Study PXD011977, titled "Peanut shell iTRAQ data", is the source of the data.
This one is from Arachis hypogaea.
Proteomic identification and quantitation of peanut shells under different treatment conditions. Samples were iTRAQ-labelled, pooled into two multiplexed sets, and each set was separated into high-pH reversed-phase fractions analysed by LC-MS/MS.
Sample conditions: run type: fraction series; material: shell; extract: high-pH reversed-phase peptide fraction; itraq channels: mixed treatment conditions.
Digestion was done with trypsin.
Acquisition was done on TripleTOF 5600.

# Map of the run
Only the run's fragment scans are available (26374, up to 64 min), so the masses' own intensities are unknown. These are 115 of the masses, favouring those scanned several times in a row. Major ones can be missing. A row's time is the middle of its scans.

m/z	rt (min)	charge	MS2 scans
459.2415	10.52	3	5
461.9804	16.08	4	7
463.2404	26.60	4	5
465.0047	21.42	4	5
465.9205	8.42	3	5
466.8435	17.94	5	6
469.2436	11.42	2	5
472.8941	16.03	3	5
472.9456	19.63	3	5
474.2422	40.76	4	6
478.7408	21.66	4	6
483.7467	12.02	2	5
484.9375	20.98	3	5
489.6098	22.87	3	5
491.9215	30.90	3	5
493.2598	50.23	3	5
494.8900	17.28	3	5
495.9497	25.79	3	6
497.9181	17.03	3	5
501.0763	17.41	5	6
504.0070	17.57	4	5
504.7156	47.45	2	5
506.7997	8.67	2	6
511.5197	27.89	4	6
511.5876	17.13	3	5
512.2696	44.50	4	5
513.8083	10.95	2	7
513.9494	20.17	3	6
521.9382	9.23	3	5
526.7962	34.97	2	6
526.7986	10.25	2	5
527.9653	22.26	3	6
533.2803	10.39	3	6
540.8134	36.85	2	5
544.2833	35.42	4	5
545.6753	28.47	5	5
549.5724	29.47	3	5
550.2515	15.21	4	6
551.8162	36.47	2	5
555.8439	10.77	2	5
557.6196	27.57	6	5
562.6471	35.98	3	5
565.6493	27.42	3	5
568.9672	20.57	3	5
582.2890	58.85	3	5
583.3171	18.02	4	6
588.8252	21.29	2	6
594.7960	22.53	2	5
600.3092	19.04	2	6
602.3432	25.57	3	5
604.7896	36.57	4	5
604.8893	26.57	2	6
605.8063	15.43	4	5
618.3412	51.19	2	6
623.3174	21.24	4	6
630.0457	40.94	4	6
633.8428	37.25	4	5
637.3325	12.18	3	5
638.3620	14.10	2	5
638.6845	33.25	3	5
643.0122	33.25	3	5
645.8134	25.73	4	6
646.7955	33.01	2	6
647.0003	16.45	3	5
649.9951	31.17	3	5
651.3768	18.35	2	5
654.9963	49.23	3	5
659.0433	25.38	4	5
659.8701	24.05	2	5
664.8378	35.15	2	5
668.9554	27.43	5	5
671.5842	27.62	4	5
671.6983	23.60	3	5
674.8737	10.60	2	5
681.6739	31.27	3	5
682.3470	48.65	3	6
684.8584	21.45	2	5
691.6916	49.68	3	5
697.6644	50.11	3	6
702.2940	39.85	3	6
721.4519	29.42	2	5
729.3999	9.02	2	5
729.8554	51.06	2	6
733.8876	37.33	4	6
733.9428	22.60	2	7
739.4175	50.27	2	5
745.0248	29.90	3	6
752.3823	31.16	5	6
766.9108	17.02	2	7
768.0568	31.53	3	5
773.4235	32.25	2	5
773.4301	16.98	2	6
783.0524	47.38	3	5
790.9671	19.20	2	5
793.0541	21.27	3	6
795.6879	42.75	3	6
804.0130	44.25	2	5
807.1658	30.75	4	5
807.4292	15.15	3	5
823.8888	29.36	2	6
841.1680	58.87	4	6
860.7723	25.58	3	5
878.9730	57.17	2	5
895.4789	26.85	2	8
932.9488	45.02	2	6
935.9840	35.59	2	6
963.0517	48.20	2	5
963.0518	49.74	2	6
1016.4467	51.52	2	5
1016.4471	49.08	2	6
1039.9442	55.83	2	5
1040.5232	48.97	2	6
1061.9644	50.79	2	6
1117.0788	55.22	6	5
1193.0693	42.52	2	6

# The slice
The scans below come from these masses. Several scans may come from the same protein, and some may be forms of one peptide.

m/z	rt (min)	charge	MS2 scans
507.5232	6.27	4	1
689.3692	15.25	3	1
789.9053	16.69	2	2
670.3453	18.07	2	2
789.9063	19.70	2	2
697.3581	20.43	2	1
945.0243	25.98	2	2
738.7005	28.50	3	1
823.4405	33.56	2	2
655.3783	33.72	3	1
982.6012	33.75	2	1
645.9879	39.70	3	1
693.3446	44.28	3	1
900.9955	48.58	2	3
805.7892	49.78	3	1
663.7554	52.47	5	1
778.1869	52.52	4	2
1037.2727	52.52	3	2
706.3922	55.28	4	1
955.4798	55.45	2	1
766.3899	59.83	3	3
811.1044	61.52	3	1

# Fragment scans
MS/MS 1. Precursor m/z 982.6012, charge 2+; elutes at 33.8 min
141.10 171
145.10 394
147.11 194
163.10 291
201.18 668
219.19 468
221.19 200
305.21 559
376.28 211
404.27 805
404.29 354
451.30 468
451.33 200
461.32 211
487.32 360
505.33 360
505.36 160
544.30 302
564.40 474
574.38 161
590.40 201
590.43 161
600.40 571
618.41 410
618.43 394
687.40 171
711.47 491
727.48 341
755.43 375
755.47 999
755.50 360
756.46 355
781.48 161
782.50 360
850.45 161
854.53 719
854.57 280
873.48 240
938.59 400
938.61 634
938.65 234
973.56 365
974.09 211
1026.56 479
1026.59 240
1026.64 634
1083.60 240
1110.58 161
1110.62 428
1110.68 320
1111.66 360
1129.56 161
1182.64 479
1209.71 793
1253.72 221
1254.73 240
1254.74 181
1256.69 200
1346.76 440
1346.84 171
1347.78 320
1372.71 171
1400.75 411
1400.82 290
Best hit: [iTRAQ8plex]-VTLHVGDGVAFLK[iTRAQ8plex] (99%)
Source protein: spermidine synthase (Ahy_B05g078290, A0A444Z6Q9)
Fragment ions: 564.40 [y2], 711.47 [y3], 782.50 [y4], 938.59 [y6], 1110.62 [y8], 1209.71 [y9], 1346.76 [y10], 505.33 [b2], 618.41 [b3], 755.47 [b4], 854.53 [b5], 1026.59 [b7], 1083.60 [b8], 1253.72 [b10], 487.32 [b2-H2O], 600.40 [b3-H2O], 727.48 [a4], 974.09 [prec-NH3²⁺]

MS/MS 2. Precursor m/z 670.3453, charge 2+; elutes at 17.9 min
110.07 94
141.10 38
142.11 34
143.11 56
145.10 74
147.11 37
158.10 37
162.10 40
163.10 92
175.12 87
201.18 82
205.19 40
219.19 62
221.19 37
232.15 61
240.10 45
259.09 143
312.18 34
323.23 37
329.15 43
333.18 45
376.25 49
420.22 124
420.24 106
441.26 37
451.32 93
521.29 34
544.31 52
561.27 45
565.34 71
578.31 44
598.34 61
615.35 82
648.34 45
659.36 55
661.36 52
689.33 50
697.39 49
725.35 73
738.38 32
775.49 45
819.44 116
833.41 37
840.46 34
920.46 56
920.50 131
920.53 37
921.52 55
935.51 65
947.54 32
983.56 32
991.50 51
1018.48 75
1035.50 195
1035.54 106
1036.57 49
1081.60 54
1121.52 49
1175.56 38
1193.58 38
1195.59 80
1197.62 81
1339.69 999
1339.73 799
Best hit: [iTRAQ8plex]-DTGFPLTER (90%)
Source protein: Malic enzyme (Ahy_B02g058031, A0A445ADN6)
Fragment ions: 175.12 [y1], 615.35 [y5], 819.44 [y7], 920.50 [y8], 420.24 [b1], 521.29 [b2], 578.31 [b3], 935.51 [b6], 1036.57 [b7], 661.36 [prec-H2O²⁺], 1339.73 [prec]

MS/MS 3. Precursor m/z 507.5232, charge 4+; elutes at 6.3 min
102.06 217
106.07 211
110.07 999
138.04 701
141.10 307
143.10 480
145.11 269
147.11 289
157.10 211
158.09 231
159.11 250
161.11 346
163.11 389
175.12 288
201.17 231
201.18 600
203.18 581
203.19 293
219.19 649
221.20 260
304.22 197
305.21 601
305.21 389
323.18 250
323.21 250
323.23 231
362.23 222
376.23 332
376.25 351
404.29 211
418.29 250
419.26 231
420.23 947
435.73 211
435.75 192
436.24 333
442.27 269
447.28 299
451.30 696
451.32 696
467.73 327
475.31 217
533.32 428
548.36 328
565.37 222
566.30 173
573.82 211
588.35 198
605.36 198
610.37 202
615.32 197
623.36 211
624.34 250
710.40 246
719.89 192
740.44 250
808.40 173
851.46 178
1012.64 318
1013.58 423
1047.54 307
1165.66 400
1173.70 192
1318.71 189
Best hit: [iTRAQ8plex]-GM[Oxidation]RPGDIVTASNGK[iTRAQ8plex] (45%)
Source protein: Cytosol aminopeptidase domain-containing protein (Ahy_A01g001368, A0A445EN18), if the peptide is right
Fragment ions: 451.32 [y1], 362.23 [b1], 467.73 [b6²⁺], 1047.54 [b7], 573.82 [b8²⁺], 624.34 [b9²⁺], 1318.71 [b10], 605.36 [y3-NH3], 305.21 [cleaved tag]

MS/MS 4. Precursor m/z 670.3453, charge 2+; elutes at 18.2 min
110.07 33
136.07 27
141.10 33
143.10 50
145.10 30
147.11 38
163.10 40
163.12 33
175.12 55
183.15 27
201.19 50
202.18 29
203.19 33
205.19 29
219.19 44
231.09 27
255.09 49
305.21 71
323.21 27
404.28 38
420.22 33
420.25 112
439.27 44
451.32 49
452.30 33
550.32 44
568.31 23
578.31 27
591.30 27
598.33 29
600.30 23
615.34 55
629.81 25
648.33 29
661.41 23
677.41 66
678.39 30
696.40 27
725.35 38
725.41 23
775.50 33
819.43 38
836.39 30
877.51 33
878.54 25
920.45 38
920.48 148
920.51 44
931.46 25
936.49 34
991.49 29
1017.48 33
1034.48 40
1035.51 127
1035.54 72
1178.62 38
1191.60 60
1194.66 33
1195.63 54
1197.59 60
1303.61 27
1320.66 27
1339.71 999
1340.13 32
Same precursor as scan 2 and at about the same time. Shared peaks include that scan's b3, y1, y5, y7 and y8.
Best hit: [iTRAQ8plex]-DTGFPLTER (90%)
Source protein: Malic enzyme (Ahy_B02g058031, A0A445ADN6)
Fragment ions: 175.12 [y1], 615.34 [y5], 819.43 [y7], 920.48 [y8], 578.31 [b3], 1339.71 [prec], 305.21 [cleaved tag]

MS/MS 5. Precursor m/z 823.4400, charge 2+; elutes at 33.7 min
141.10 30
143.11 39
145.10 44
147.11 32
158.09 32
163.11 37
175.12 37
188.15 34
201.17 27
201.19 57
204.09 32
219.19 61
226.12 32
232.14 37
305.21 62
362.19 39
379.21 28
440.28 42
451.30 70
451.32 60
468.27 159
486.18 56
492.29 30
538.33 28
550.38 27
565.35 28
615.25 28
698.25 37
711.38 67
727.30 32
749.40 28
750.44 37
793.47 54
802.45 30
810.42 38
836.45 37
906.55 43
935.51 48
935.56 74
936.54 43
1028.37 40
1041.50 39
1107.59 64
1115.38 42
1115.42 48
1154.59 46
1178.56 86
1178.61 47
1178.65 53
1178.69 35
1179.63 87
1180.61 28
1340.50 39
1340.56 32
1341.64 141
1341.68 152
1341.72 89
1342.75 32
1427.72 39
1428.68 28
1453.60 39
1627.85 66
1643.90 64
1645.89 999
Best hit: [iTRAQ8plex]-YAGDVSSGIIFGR (99%)
Source protein: Cytosol aminopeptidase domain-containing protein (Ahy_A01g001368, A0A445EN18)
Fragment ions: 175.12 [y1], 232.14 [y2], 379.21 [y3], 492.29 [y4], 836.45 [y8], 935.51 [y9], 1107.59 [y11], 1178.61 [y12], 468.27 [b1], 810.42 [b5], 1041.50 [b8], 1154.59 [b9], 158.09 [y1-NH3], 362.19 [y3-NH3], 440.28 [a1]

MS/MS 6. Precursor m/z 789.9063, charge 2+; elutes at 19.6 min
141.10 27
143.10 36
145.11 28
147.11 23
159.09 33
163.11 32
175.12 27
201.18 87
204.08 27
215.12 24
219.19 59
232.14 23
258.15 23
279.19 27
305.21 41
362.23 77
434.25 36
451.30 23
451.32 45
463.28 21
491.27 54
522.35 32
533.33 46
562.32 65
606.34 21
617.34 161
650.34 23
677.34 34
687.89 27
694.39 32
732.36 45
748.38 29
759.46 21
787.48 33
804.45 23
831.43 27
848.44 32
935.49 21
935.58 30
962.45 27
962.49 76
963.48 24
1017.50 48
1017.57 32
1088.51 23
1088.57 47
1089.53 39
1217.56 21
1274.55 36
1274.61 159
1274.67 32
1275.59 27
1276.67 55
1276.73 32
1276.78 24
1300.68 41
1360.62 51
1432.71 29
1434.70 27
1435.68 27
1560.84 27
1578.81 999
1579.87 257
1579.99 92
Best hit: [iTRAQ8plex]-GEAWVN[Deamidated]GQSIGR (99%)
Source protein: Beta-galactosidase (Ahy_B08g094098, A0A444Y7Y6)
Fragment ions: 175.12 [y1], 232.14 [y2], 617.34 [y6], 732.36 [y7], 831.43 [y8], 1017.50 [y9], 1088.57 [y10], 362.23 [b1], 562.32 [b3], 748.38 [b4], 962.49 [b6], 215.12 [y2-NH3], 1217.56 [b9-NH3], 463.28 [a2], 1578.81 [prec], 159.09 [W immonium], 305.21 [cleaved tag]

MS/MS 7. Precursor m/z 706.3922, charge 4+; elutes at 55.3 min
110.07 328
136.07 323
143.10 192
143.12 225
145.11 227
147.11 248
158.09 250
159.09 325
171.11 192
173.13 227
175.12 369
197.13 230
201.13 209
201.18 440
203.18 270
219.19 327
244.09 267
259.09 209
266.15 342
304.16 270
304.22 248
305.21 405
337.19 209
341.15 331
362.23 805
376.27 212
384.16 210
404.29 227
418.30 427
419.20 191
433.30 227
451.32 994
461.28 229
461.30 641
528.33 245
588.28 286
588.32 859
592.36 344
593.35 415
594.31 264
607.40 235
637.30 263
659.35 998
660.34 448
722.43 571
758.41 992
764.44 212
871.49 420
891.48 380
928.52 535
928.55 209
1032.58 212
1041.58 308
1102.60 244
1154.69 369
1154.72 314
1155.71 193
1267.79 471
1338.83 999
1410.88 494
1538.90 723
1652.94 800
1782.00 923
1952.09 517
Best hit: [iTRAQ8plex]-VEVRPGLVLAAENELGIVAGLQDR (99%)
Source protein: glucuronokinase (Ahy_B01g051371, A0A445ALJ5)
Fragment ions: 175.12 [y1], 266.15 [y4²⁺], 659.35 [y6], 758.41 [y7], 871.49 [y8], 928.52 [y9], 1041.58 [y10], 528.33 [b7²⁺], 1154.72 [b8], 1267.79 [b9], 1338.83 [b10], 1538.90 [b12], 1652.94 [b13], 1782.00 [b14], 1952.09 [b16], 158.09 [y1-NH3], 305.21 [cleaved tag]

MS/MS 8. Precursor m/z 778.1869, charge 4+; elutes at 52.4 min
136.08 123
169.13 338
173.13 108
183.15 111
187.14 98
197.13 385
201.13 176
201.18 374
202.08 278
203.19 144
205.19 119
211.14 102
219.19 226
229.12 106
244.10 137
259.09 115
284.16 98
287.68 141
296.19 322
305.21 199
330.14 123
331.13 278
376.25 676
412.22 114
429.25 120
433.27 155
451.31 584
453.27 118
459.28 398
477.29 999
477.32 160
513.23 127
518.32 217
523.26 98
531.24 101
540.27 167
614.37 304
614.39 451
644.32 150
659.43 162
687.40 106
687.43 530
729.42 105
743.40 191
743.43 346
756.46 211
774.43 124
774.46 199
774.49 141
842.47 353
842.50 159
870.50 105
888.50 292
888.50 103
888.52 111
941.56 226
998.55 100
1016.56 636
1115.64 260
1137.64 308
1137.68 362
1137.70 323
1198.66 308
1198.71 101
Best hit: [iTRAQ8plex]-ATPLSNQVTISLSNELPVVVEYK[iTRAQ8plex] (99%)
Source protein: DNA sliding clamp PCNA (Ahy_A06g026732, A0A445CLH1)
Fragment ions: 451.31 [y1], 614.39 [y2], 743.43 [y3], 842.50 [y4], 941.56 [y5], 1137.68 [y7], 376.25 [b1], 477.29 [b2], 687.43 [b4], 774.46 [b5], 888.50 [b6], 1016.56 [b7], 1115.64 [b8], 459.28 [b2-H2O], 756.46 [b5-H2O], 870.50 [b6-H2O], 998.55 [b7-H2O], 1198.66 [b9-H2O], 659.43 [a4], 202.08 [int(SN)], 211.14 [int(PL)], 229.12 [int(VE)], 296.19 [int(PVV)], 331.13 [int(SNE)], 412.22 [int(PLSN)], 136.08 [Y immonium], 305.21 [cleaved tag]

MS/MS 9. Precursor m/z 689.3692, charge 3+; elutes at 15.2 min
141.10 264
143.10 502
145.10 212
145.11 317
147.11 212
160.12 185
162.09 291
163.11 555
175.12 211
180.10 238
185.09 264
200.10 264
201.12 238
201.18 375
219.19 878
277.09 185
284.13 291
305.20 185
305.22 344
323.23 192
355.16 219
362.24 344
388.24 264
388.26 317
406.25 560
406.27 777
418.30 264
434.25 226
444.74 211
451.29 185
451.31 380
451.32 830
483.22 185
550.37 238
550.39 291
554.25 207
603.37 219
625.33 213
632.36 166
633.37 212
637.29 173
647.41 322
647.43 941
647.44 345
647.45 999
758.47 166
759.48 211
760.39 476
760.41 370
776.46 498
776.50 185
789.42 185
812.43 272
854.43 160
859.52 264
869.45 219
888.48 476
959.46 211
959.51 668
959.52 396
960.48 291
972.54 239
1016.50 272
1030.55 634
Best hit: [iTRAQ8plex]-TPEGAQAALM[Oxidation]EPVK[iTRAQ8plex] (99%)
Source protein: RRM domain-containing protein (Ahy_A03g014797, A0A445DYM4)
Fragment ions: 451.32 [y1], 550.39 [y2], 647.44 [y3], 632.36 [b3], 760.41 [b5], 888.48 [b6], 959.51 [b7], 1030.55 [b8], 758.47 [y4-H2O], 859.52 [y5-CH4SO]

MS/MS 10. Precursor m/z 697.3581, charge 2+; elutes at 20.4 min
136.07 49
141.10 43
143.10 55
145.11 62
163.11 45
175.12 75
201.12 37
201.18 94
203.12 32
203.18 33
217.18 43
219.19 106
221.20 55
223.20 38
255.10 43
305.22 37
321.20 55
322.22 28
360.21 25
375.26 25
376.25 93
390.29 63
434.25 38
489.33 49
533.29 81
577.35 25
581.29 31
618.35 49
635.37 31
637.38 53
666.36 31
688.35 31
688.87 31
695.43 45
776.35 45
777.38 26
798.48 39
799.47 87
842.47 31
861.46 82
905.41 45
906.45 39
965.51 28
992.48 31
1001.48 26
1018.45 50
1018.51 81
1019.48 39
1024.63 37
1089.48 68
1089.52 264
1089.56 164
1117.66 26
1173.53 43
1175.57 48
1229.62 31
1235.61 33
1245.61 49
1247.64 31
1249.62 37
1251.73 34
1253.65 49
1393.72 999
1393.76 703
Best hit: [iTRAQ8plex]-ALENEMLNR (90%)
Source protein: Sucrose synthase (Ahy_B03g065216, A0A445A116)
Fragment ions: 175.12 [y1], 533.29 [y4], 905.41 [y7], 1018.51 [y8], 376.25 [b1], 489.33 [b2], 861.46 [b5], 1001.48 [y8-NH3], 688.87 [prec-NH3²⁺]

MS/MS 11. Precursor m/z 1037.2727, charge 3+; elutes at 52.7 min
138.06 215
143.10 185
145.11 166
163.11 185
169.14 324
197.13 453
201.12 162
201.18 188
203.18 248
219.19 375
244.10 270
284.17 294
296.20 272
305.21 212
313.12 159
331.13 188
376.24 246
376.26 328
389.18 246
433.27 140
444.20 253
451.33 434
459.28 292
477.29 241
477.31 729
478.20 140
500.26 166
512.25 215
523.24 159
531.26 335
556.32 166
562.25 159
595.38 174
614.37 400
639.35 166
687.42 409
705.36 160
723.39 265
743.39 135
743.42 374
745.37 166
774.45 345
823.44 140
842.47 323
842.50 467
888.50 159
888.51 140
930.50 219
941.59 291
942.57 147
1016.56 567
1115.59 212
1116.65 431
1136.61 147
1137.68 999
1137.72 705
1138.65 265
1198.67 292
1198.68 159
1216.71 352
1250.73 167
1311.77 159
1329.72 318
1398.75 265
Same neutral mass as scan 8, at another charge and at about the same time. Recurring here: scan 8's b4, b5, b6, b7, y1, y3, y4 and y7.
Best hit: [iTRAQ8plex]-ATPLSNQVTISLSNELPVVVEYK[iTRAQ8plex] (90%)
Source protein: DNA sliding clamp PCNA (Ahy_A06g026732, A0A445CLH1)
Fragment ions: 451.33 [y1], 743.42 [y3], 842.50 [y4], 1137.68 [y7], 477.31 [b2], 687.42 [b4], 774.45 [b5], 888.51 [b6], 1016.56 [b7], 1216.71 [b9], 459.28 [b2-H2O], 1198.67 [b9-H2O], 1311.77 [b10-H2O], 639.35 [int(PLSNQV)], 305.21 [cleaved tag]

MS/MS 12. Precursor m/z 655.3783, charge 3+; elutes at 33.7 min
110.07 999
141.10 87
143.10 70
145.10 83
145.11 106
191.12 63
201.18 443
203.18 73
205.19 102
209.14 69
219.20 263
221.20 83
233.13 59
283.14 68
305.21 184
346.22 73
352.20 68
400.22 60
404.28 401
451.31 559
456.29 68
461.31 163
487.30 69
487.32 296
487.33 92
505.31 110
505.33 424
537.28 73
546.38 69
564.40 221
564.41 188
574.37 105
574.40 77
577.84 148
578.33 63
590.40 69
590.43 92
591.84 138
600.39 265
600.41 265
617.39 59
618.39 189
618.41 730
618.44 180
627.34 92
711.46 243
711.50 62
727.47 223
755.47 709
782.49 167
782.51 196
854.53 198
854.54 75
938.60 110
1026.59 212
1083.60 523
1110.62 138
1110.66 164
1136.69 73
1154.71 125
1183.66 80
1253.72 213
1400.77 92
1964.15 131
Same neutral mass as scan 1, in a different charge state and at about the same time. Recurring here: scan 1's b4, b5, b7, b8, b10, y2, y4 and y6.
Best hit: [iTRAQ8plex]-VTLHVGDGVAFLK[iTRAQ8plex] (99%)
Source protein: spermidine synthase (Ahy_B05g078290, A0A444Z6Q9)
Fragment ions: 451.31 [y1], 564.40 [y2], 711.46 [y3], 782.51 [y4], 938.60 [y6], 1110.66 [y8], 404.28 [b1], 505.33 [b2], 618.41 [b3], 755.47 [b4], 854.54 [b5], 456.29 [b6²⁺], 1026.59 [b7], 1083.60 [b8], 591.84 [b9²⁺], 1253.72 [b10], 1400.77 [b11], 487.32 [b2-H2O], 600.39 [b3-H2O], 590.43 [a3], 727.47 [a4], 110.07 [H immonium], 305.21 [cleaved tag]

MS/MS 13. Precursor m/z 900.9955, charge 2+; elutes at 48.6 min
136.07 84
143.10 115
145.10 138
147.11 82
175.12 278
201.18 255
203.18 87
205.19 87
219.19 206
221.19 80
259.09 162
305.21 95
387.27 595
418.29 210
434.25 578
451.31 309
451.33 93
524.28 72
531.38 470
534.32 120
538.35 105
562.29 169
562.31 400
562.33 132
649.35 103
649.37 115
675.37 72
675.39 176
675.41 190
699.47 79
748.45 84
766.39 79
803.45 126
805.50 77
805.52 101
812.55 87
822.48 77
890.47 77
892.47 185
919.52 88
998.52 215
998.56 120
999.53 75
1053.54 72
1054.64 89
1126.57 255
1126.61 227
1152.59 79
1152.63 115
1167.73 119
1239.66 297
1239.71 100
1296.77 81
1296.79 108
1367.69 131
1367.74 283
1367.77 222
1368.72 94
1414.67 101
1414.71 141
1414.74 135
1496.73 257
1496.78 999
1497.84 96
Best hit: [iTRAQ8plex]-EQIQSYVFDVIR (99%)
Source protein: Band 7 domain-containing protein (Ahy_A04g017727, A0A445DBZ0)
Fragment ions: 175.12 [y1], 387.27 [y3], 649.37 [y5], 748.45 [y6], 998.52 [y8], 1126.57 [y9], 1239.66 [y10], 1367.74 [y11], 434.25 [b1], 562.31 [b2], 675.39 [b3], 803.45 [b4], 890.47 [b5], 1053.54 [b6], 1152.63 [b7], 1414.71 [b9], 675.37 [y11-H2O²⁺], 1496.78 [b10-NH3], 534.32 [a2], 892.47 [prec-NH3²⁺], 136.07 [Y immonium], 305.21 [cleaved tag]

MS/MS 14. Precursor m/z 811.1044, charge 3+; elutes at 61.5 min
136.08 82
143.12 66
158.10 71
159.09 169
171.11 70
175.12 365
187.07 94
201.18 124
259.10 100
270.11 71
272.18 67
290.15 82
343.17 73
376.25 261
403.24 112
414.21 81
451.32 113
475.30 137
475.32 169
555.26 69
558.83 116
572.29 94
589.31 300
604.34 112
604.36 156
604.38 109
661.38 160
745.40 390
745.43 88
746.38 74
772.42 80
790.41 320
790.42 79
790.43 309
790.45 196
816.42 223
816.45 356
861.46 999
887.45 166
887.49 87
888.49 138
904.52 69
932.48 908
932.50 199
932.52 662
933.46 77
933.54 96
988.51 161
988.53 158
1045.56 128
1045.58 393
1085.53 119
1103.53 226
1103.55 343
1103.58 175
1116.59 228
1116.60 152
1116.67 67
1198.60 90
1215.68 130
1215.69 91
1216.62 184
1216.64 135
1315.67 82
Best hit: [iTRAQ8plex]-AVEGEAAIAVLDTAAGVWLDR (99%)
Source protein: Serine/threonine-protein phosphatase (Ahy_A02g006024, A0A445E8Z0)
Fragment ions: 175.12 [y1], 290.15 [y2], 403.24 [y3], 589.31 [y4], 745.40 [y6], 816.45 [y7], 887.49 [y8], 988.53 [y9], 1103.55 [y10], 1216.64 [y11], 376.25 [b1], 475.32 [b2], 604.36 [b3], 661.38 [b4], 790.42 [b5], 861.46 [b6], 932.50 [b7], 1045.58 [b8], 1116.60 [b9], 1215.69 [b10], 572.29 [y4-NH3], 1085.53 [y10-H2O], 1198.60 [y11-H2O], 772.42 [b5-H2O], 143.12 [int(AV-CO)], 171.11 [int(AV)], 187.07 [int(EG)], 159.09 [W immonium]

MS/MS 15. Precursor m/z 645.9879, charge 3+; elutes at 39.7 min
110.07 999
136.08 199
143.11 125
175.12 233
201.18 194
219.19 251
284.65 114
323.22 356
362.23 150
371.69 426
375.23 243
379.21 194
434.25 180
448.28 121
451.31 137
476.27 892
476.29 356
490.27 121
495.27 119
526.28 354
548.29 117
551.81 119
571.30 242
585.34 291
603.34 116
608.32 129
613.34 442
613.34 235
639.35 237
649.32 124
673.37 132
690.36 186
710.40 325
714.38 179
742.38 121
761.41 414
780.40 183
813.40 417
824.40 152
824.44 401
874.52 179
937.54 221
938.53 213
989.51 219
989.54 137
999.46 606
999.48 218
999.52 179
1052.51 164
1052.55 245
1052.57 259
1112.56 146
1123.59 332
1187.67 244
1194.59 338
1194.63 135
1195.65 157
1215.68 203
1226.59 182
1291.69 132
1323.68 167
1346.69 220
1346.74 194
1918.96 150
Best hit: [iTRAQ8plex]-GNHEAADINALFGFR (99%)
Source protein: Serine/threonine-protein phosphatase (Ahy_A02g006024, A0A445E8Z0)
Fragment ions: 175.12 [y1], 379.21 [y3], 526.28 [y4], 639.35 [y5], 710.40 [y6], 824.44 [y7], 937.54 [y8], 1052.55 [y9], 1123.59 [y10], 1194.63 [y11], 1323.68 [y12], 362.23 [b1], 476.27 [b2], 613.34 [b3], 742.38 [b4], 371.69 [b4²⁺], 999.48 [b7], 1112.56 [b8], 1226.59 [b9], 649.32 [b10²⁺], 448.28 [a2], 585.34 [a3], 714.38 [a4], 110.07 [H immonium]

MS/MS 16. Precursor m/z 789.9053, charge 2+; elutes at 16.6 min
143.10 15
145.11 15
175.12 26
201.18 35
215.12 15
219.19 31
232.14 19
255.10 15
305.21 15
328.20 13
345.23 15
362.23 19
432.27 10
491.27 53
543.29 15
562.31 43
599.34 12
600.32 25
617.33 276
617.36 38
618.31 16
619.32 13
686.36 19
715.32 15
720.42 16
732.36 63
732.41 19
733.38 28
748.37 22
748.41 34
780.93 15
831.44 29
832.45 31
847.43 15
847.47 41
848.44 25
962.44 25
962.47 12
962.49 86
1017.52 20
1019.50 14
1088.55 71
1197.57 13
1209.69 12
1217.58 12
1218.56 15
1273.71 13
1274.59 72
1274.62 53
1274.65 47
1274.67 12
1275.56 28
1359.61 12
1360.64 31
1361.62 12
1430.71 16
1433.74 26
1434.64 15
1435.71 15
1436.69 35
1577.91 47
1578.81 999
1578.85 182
The same precursor as scan 6, but 3 min earlier. The peaks in common include scan 6's b3, b6, y1, y2, y6, y7, y8 and y10.
Best hit: [iTRAQ8plex]-GEAWVN[Deamidated]GQSIGR (99%)
Source protein: Beta-galactosidase (Ahy_B08g094098, A0A444Y7Y6)
Fragment ions: 175.12 [y1], 232.14 [y2], 345.23 [y3], 617.33 [y6], 732.36 [y7], 831.44 [y8], 1017.52 [y9], 1088.55 [y10], 1217.58 [y11], 491.27 [b2], 562.31 [b3], 748.41 [b4], 847.47 [b5], 962.49 [b6], 1019.50 [b7], 215.12 [y2-NH3], 328.20 [y3-NH3], 543.29 [y5-NH3], 600.32 [y6-NH3], 305.21 [cleaved tag], 832.45 [y8 isotope]

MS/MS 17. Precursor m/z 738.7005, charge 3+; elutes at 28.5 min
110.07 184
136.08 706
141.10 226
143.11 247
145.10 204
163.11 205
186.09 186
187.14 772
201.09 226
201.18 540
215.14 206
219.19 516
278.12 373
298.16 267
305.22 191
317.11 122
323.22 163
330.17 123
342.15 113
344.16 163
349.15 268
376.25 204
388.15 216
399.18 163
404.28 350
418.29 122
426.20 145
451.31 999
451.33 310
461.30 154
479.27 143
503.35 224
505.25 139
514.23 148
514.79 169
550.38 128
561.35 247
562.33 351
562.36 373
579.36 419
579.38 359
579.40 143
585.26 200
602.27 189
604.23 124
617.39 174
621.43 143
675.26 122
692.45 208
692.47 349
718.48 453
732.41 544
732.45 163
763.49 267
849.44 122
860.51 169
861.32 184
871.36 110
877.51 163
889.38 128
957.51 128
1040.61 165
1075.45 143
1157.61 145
Best hit: TIDSNASEAEGVYNALQK[iTRAQ8plex] (99%)
Source protein: Uncharacterized protein (Ahy_A04g017076, A0A445D9V9)
Fragment ions: 451.31 [y1], 579.38 [y2], 692.45 [y3], 763.49 [y4], 1040.61 [y6], 215.14 [b2], 602.27 [b6], 889.38 [b9], 1075.45 [b11], 562.36 [y2-NH3], 860.51 [y5-NH3], 399.18 [b4-H2O], 585.26 [b6-NH3], 871.36 [b9-H2O], 187.14 [a2], 317.11 [int(DSN)], 349.15 [int(YNA)], 136.08 [Y immonium]

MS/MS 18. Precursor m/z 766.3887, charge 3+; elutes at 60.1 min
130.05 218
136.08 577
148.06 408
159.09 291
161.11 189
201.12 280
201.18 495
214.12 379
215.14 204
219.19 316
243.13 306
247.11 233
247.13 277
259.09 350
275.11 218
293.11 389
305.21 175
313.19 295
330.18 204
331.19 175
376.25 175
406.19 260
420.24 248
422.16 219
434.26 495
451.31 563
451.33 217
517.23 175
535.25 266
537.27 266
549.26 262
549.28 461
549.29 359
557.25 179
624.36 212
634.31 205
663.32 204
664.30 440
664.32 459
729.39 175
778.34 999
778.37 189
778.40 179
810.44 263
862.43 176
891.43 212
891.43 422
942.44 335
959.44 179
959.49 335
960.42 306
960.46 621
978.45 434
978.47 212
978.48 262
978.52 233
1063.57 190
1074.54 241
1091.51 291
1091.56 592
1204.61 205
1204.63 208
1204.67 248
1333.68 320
Best hit: [iTRAQ8plex]-EDN[Deamidated]NLSLIEYELVNVVE (80%); alternatively [iTRAQ8plex]-EDNN[Deamidated]LSLIEYELVNVVE (15%)
The doubt is over which residue is modified.
Source protein: Single-stranded DNA binding protein Ssb-like OB fold domain-containing protein (Ahy_A03g011090, A0A445DPJ7)
Fragment ions for the leading candidate: 148.06 [y1], 434.26 [b1], 549.28 [b2], 664.32 [b3], 778.34 [b4], 891.43 [b5], 978.47 [b6], 1091.56 [b7], 1204.63 [b8], 1333.68 [b9], 130.05 [y1-H2O], 960.46 [b6-H2O], 1074.54 [b7-NH3], 1063.57 [a7], 313.19 [int(VNV)], 422.16 [int(EYE)], 136.08 [Y immonium]

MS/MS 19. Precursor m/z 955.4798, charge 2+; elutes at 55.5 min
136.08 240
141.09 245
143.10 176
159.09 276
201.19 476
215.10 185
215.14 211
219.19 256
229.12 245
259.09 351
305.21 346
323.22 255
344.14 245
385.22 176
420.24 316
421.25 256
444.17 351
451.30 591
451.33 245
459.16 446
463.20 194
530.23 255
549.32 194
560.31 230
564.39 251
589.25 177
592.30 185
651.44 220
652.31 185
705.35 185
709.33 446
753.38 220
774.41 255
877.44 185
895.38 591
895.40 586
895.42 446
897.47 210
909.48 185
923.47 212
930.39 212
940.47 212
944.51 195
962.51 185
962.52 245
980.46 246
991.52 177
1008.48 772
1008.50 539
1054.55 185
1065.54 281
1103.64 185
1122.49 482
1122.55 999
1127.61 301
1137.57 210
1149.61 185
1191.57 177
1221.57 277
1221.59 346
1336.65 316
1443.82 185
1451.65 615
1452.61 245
Best hit: [iTRAQ8plex]-DSSDWLNVDDIDVI (80%)
Source protein: BSD domain-containing protein (Ahy_B05g079718, A0A444ZAP3), if the peptide is right
Fragment ions: 420.24 [b1], 709.33 [b4], 895.40 [b5], 1008.50 [b6], 1122.55 [b7], 1221.59 [b8], 1336.65 [b9], 1451.65 [b10], 444.17 [int(NVDD)], 305.21 [cleaved tag]

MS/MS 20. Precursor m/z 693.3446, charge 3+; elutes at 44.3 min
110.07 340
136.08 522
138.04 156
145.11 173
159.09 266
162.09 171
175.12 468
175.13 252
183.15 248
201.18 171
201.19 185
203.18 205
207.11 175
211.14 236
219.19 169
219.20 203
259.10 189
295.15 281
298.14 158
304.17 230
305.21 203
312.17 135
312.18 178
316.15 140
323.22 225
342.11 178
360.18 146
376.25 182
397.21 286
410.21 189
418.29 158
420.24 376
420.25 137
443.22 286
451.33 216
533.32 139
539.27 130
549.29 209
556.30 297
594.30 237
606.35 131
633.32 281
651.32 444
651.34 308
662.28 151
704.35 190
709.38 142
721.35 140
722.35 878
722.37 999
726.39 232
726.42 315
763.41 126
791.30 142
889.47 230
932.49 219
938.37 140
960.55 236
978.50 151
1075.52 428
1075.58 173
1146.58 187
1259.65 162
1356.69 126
Best hit: [iTRAQ8plex]-DSSGAPLADAYGLLMHR (99%)
Source protein: Serine/threonine-protein phosphatase (Ahy_A02g006024, A0A445E8Z0)
Fragment ions: 175.12 [y1], 443.22 [y3], 556.30 [y4], 726.42 [y6], 889.47 [y7], 1075.52 [y9], 1146.58 [y10], 1259.65 [y11], 1356.69 [y12], 420.24 [b1], 594.30 [b3], 651.32 [b4], 722.37 [b5], 932.49 [b7], 295.15 [y2-NH3], 539.27 [y4-NH3], 709.38 [y6-NH3], 633.32 [b4-H2O], 704.35 [b5-H2O], 183.15 [int(PL-CO)], 211.14 [int(PL)], 110.07 [H immonium], 136.08 [Y immonium]

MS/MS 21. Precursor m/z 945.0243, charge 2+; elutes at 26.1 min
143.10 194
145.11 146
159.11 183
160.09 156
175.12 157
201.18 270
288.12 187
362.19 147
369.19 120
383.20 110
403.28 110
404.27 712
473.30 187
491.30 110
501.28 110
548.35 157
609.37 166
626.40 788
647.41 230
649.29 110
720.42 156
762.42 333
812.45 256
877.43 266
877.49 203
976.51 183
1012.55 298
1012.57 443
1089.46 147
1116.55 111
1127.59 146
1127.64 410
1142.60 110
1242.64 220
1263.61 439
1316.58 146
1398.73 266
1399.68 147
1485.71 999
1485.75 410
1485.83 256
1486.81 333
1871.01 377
Best hit: [iTRAQ8plex]-VSGVDDVTGEPLIQR (99%)
Source protein: adenylate kinase (Ahy_A01g002415, A0A445ER63)
Fragment ions: 175.12 [y1], 626.40 [y5], 812.45 [y7], 1012.57 [y9], 1127.59 [y10], 1242.64 [y11], 1398.73 [y13], 1485.75 [y14], 647.41 [b4], 762.42 [b5], 976.51 [b7], 609.37 [y5-NH3], 473.30 [b2-H2O], 288.12 [int(TGE)]

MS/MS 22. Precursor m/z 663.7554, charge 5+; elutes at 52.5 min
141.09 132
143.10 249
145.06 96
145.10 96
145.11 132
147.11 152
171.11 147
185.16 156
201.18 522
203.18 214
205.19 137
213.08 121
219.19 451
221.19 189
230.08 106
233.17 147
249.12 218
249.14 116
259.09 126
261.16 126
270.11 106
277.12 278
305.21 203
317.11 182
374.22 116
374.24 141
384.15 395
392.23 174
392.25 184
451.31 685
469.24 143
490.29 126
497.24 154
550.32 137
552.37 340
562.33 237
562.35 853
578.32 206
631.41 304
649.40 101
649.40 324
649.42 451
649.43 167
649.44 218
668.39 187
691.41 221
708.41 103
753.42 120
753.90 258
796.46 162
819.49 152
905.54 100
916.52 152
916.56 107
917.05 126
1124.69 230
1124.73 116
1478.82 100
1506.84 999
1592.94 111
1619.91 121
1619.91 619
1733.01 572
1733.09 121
Best hit: [iTRAQ8plex]-SWLK[iTRAQ8plex]PDGNILVLFEESGGDPTK[iTRAQ8plex] (99%)
Source protein: Beta-galactosidase (Ahy_B08g094098, A0A444Y7Y6)
Fragment ions: 451.31 [y1], 552.37 [y2], 649.42 [y3], 392.25 [b1], 578.32 [b2], 691.41 [b3], 562.35 [b4²⁺], 668.39 [b6²⁺], 1506.84 [b8], 1619.91 [b9], 1733.01 [b10], 916.56 [b11²⁺], 631.41 [y3-H2O], 550.32 [a2], 213.08 [int(PD)], 230.08 [int(GGD)], 249.12 [int(FE-CO)], 259.09 [int(EE)], 270.11 [int(PDG)], 277.12 [int(FE)], 317.11 [int(SGGD)], 384.15 [int(PDGN)], 305.21 [cleaved tag]

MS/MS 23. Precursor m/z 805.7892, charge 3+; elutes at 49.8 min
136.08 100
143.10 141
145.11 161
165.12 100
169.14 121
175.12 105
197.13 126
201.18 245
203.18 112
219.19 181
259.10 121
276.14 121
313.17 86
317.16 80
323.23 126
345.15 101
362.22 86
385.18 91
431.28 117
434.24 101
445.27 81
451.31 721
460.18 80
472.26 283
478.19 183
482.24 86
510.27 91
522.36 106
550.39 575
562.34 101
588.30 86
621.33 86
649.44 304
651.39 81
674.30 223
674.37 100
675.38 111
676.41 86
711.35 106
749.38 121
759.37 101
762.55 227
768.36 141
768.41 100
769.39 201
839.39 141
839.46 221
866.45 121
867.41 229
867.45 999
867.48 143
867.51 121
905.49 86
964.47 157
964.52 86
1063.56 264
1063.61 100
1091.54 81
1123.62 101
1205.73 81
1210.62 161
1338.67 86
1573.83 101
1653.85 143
Best hit: [iTRAQ8plex]-GSFDGVPVFQSDLLVVK[iTRAQ8plex] (99%)
Source protein: Protein TIC 22, chloroplastic (Ahy_A07g034235, A0A445CB82)
Fragment ions: 451.31 [y1], 550.39 [y2], 649.44 [y3], 762.55 [y4], 1205.73 [y8], 711.35 [b4], 867.45 [b6], 1063.56 [b8], 1210.62 [b9], 1338.67 [b10], 1653.85 [b13], 478.19 [int(FQSD)], 674.30 [int(PVFQSD)]

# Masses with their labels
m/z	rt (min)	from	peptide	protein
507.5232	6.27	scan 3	[iTRAQ8plex]-GM[Oxidation]RPGDIVTASNGK[iTRAQ8plex] (only a guess)	Cytosol aminopeptidase domain-containing protein (A0A445EN18), if the peptide is right
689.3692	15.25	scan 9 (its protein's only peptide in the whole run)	[iTRAQ8plex]-TPEGAQAALM[Oxidation]EPVK[iTRAQ8plex]	RRM domain-containing protein (A0A445DYM4) (rests on one peptide)
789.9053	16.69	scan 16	[iTRAQ8plex]-GEAWVN[Deamidated]GQSIGR	Beta-galactosidase (A0A444Y7Y6)
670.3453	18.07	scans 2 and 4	[iTRAQ8plex]-DTGFPLTER	Malic enzyme (A0A445ADN6)
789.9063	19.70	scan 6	[iTRAQ8plex]-GEAWVN[Deamidated]GQSIGR	Beta-galactosidase (A0A444Y7Y6)
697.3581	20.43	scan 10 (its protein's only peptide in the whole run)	[iTRAQ8plex]-ALENEMLNR	Sucrose synthase (A0A445A116) (rests on one peptide)
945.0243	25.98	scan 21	[iTRAQ8plex]-VSGVDDVTGEPLIQR	adenylate kinase (A0A445ER63)
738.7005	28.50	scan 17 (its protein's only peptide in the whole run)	TIDSNASEAEGVYNALQK[iTRAQ8plex]	Uncharacterized protein (A0A445D9V9) (rests on one peptide)
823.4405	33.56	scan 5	[iTRAQ8plex]-YAGDVSSGIIFGR	Cytosol aminopeptidase domain-containing protein (A0A445EN18)
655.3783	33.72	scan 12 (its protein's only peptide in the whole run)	[iTRAQ8plex]-VTLHVGDGVAFLK[iTRAQ8plex]	spermidine synthase (A0A444Z6Q9) (rests on one peptide)
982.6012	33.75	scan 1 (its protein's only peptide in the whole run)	[iTRAQ8plex]-VTLHVGDGVAFLK[iTRAQ8plex]	spermidine synthase (A0A444Z6Q9) (rests on one peptide)
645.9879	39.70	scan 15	[iTRAQ8plex]-GNHEAADINALFGFR	Serine/threonine-protein phosphatase (A0A445E8Z0)
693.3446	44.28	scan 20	[iTRAQ8plex]-DSSGAPLADAYGLLMHR	Serine/threonine-protein phosphatase (A0A445E8Z0)
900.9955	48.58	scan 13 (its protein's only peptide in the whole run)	[iTRAQ8plex]-EQIQSYVFDVIR	Band 7 domain-containing protein (A0A445DBZ0) (rests on one peptide)
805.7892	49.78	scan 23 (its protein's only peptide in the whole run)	[iTRAQ8plex]-GSFDGVPVFQSDLLVVK[iTRAQ8plex]	Protein TIC 22, chloroplastic (A0A445CB82) (rests on one peptide)
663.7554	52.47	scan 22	[iTRAQ8plex]-SWLK[iTRAQ8plex]PDGNILVLFEESGGDPTK[iTRAQ8plex]	Beta-galactosidase (A0A444Y7Y6)
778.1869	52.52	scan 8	[iTRAQ8plex]-ATPLSNQVTISLSNELPVVVEYK[iTRAQ8plex]	DNA sliding clamp PCNA (A0A445CLH1)
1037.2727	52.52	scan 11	[iTRAQ8plex]-ATPLSNQVTISLSNELPVVVEYK[iTRAQ8plex]	DNA sliding clamp PCNA (A0A445CLH1)
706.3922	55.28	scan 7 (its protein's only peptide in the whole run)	[iTRAQ8plex]-VEVRPGLVLAAENELGIVAGLQDR	glucuronokinase (A0A445ALJ5) (rests on one peptide)
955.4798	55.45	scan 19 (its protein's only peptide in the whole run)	[iTRAQ8plex]-DSSDWLNVDDIDVI (uncertain)	BSD domain-containing protein (A0A444ZAP3), if the peptide is right (rests on one peptide)
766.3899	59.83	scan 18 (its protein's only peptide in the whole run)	[iTRAQ8plex]-EDN[Deamidated]NLSLIEYELVNVVE (site uncertain)	Single-stranded DNA binding protein Ssb-like OB fold domain-containing protein (A0A445DPJ7) (rests on one peptide)
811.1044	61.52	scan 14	[iTRAQ8plex]-AVEGEAAIAVLDTAAGVWLDR	Serine/threonine-protein phosphatase (A0A445E8Z0)

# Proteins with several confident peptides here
- Scans 6, 16 and 22: 2 peptides of Beta-galactosidase (Ahy_B08g094098, A0A444Y7Y6). These scans cover residues 643-654 and 698-719 of its 839 residues.
- Scans 14, 15 and 20: 3 peptides of Serine/threonine-protein phosphatase (Ahy_A02g006024, A0A445E8Z0). These scans cover residues 225-241, 282-302 and 654-668 of its 886 residues.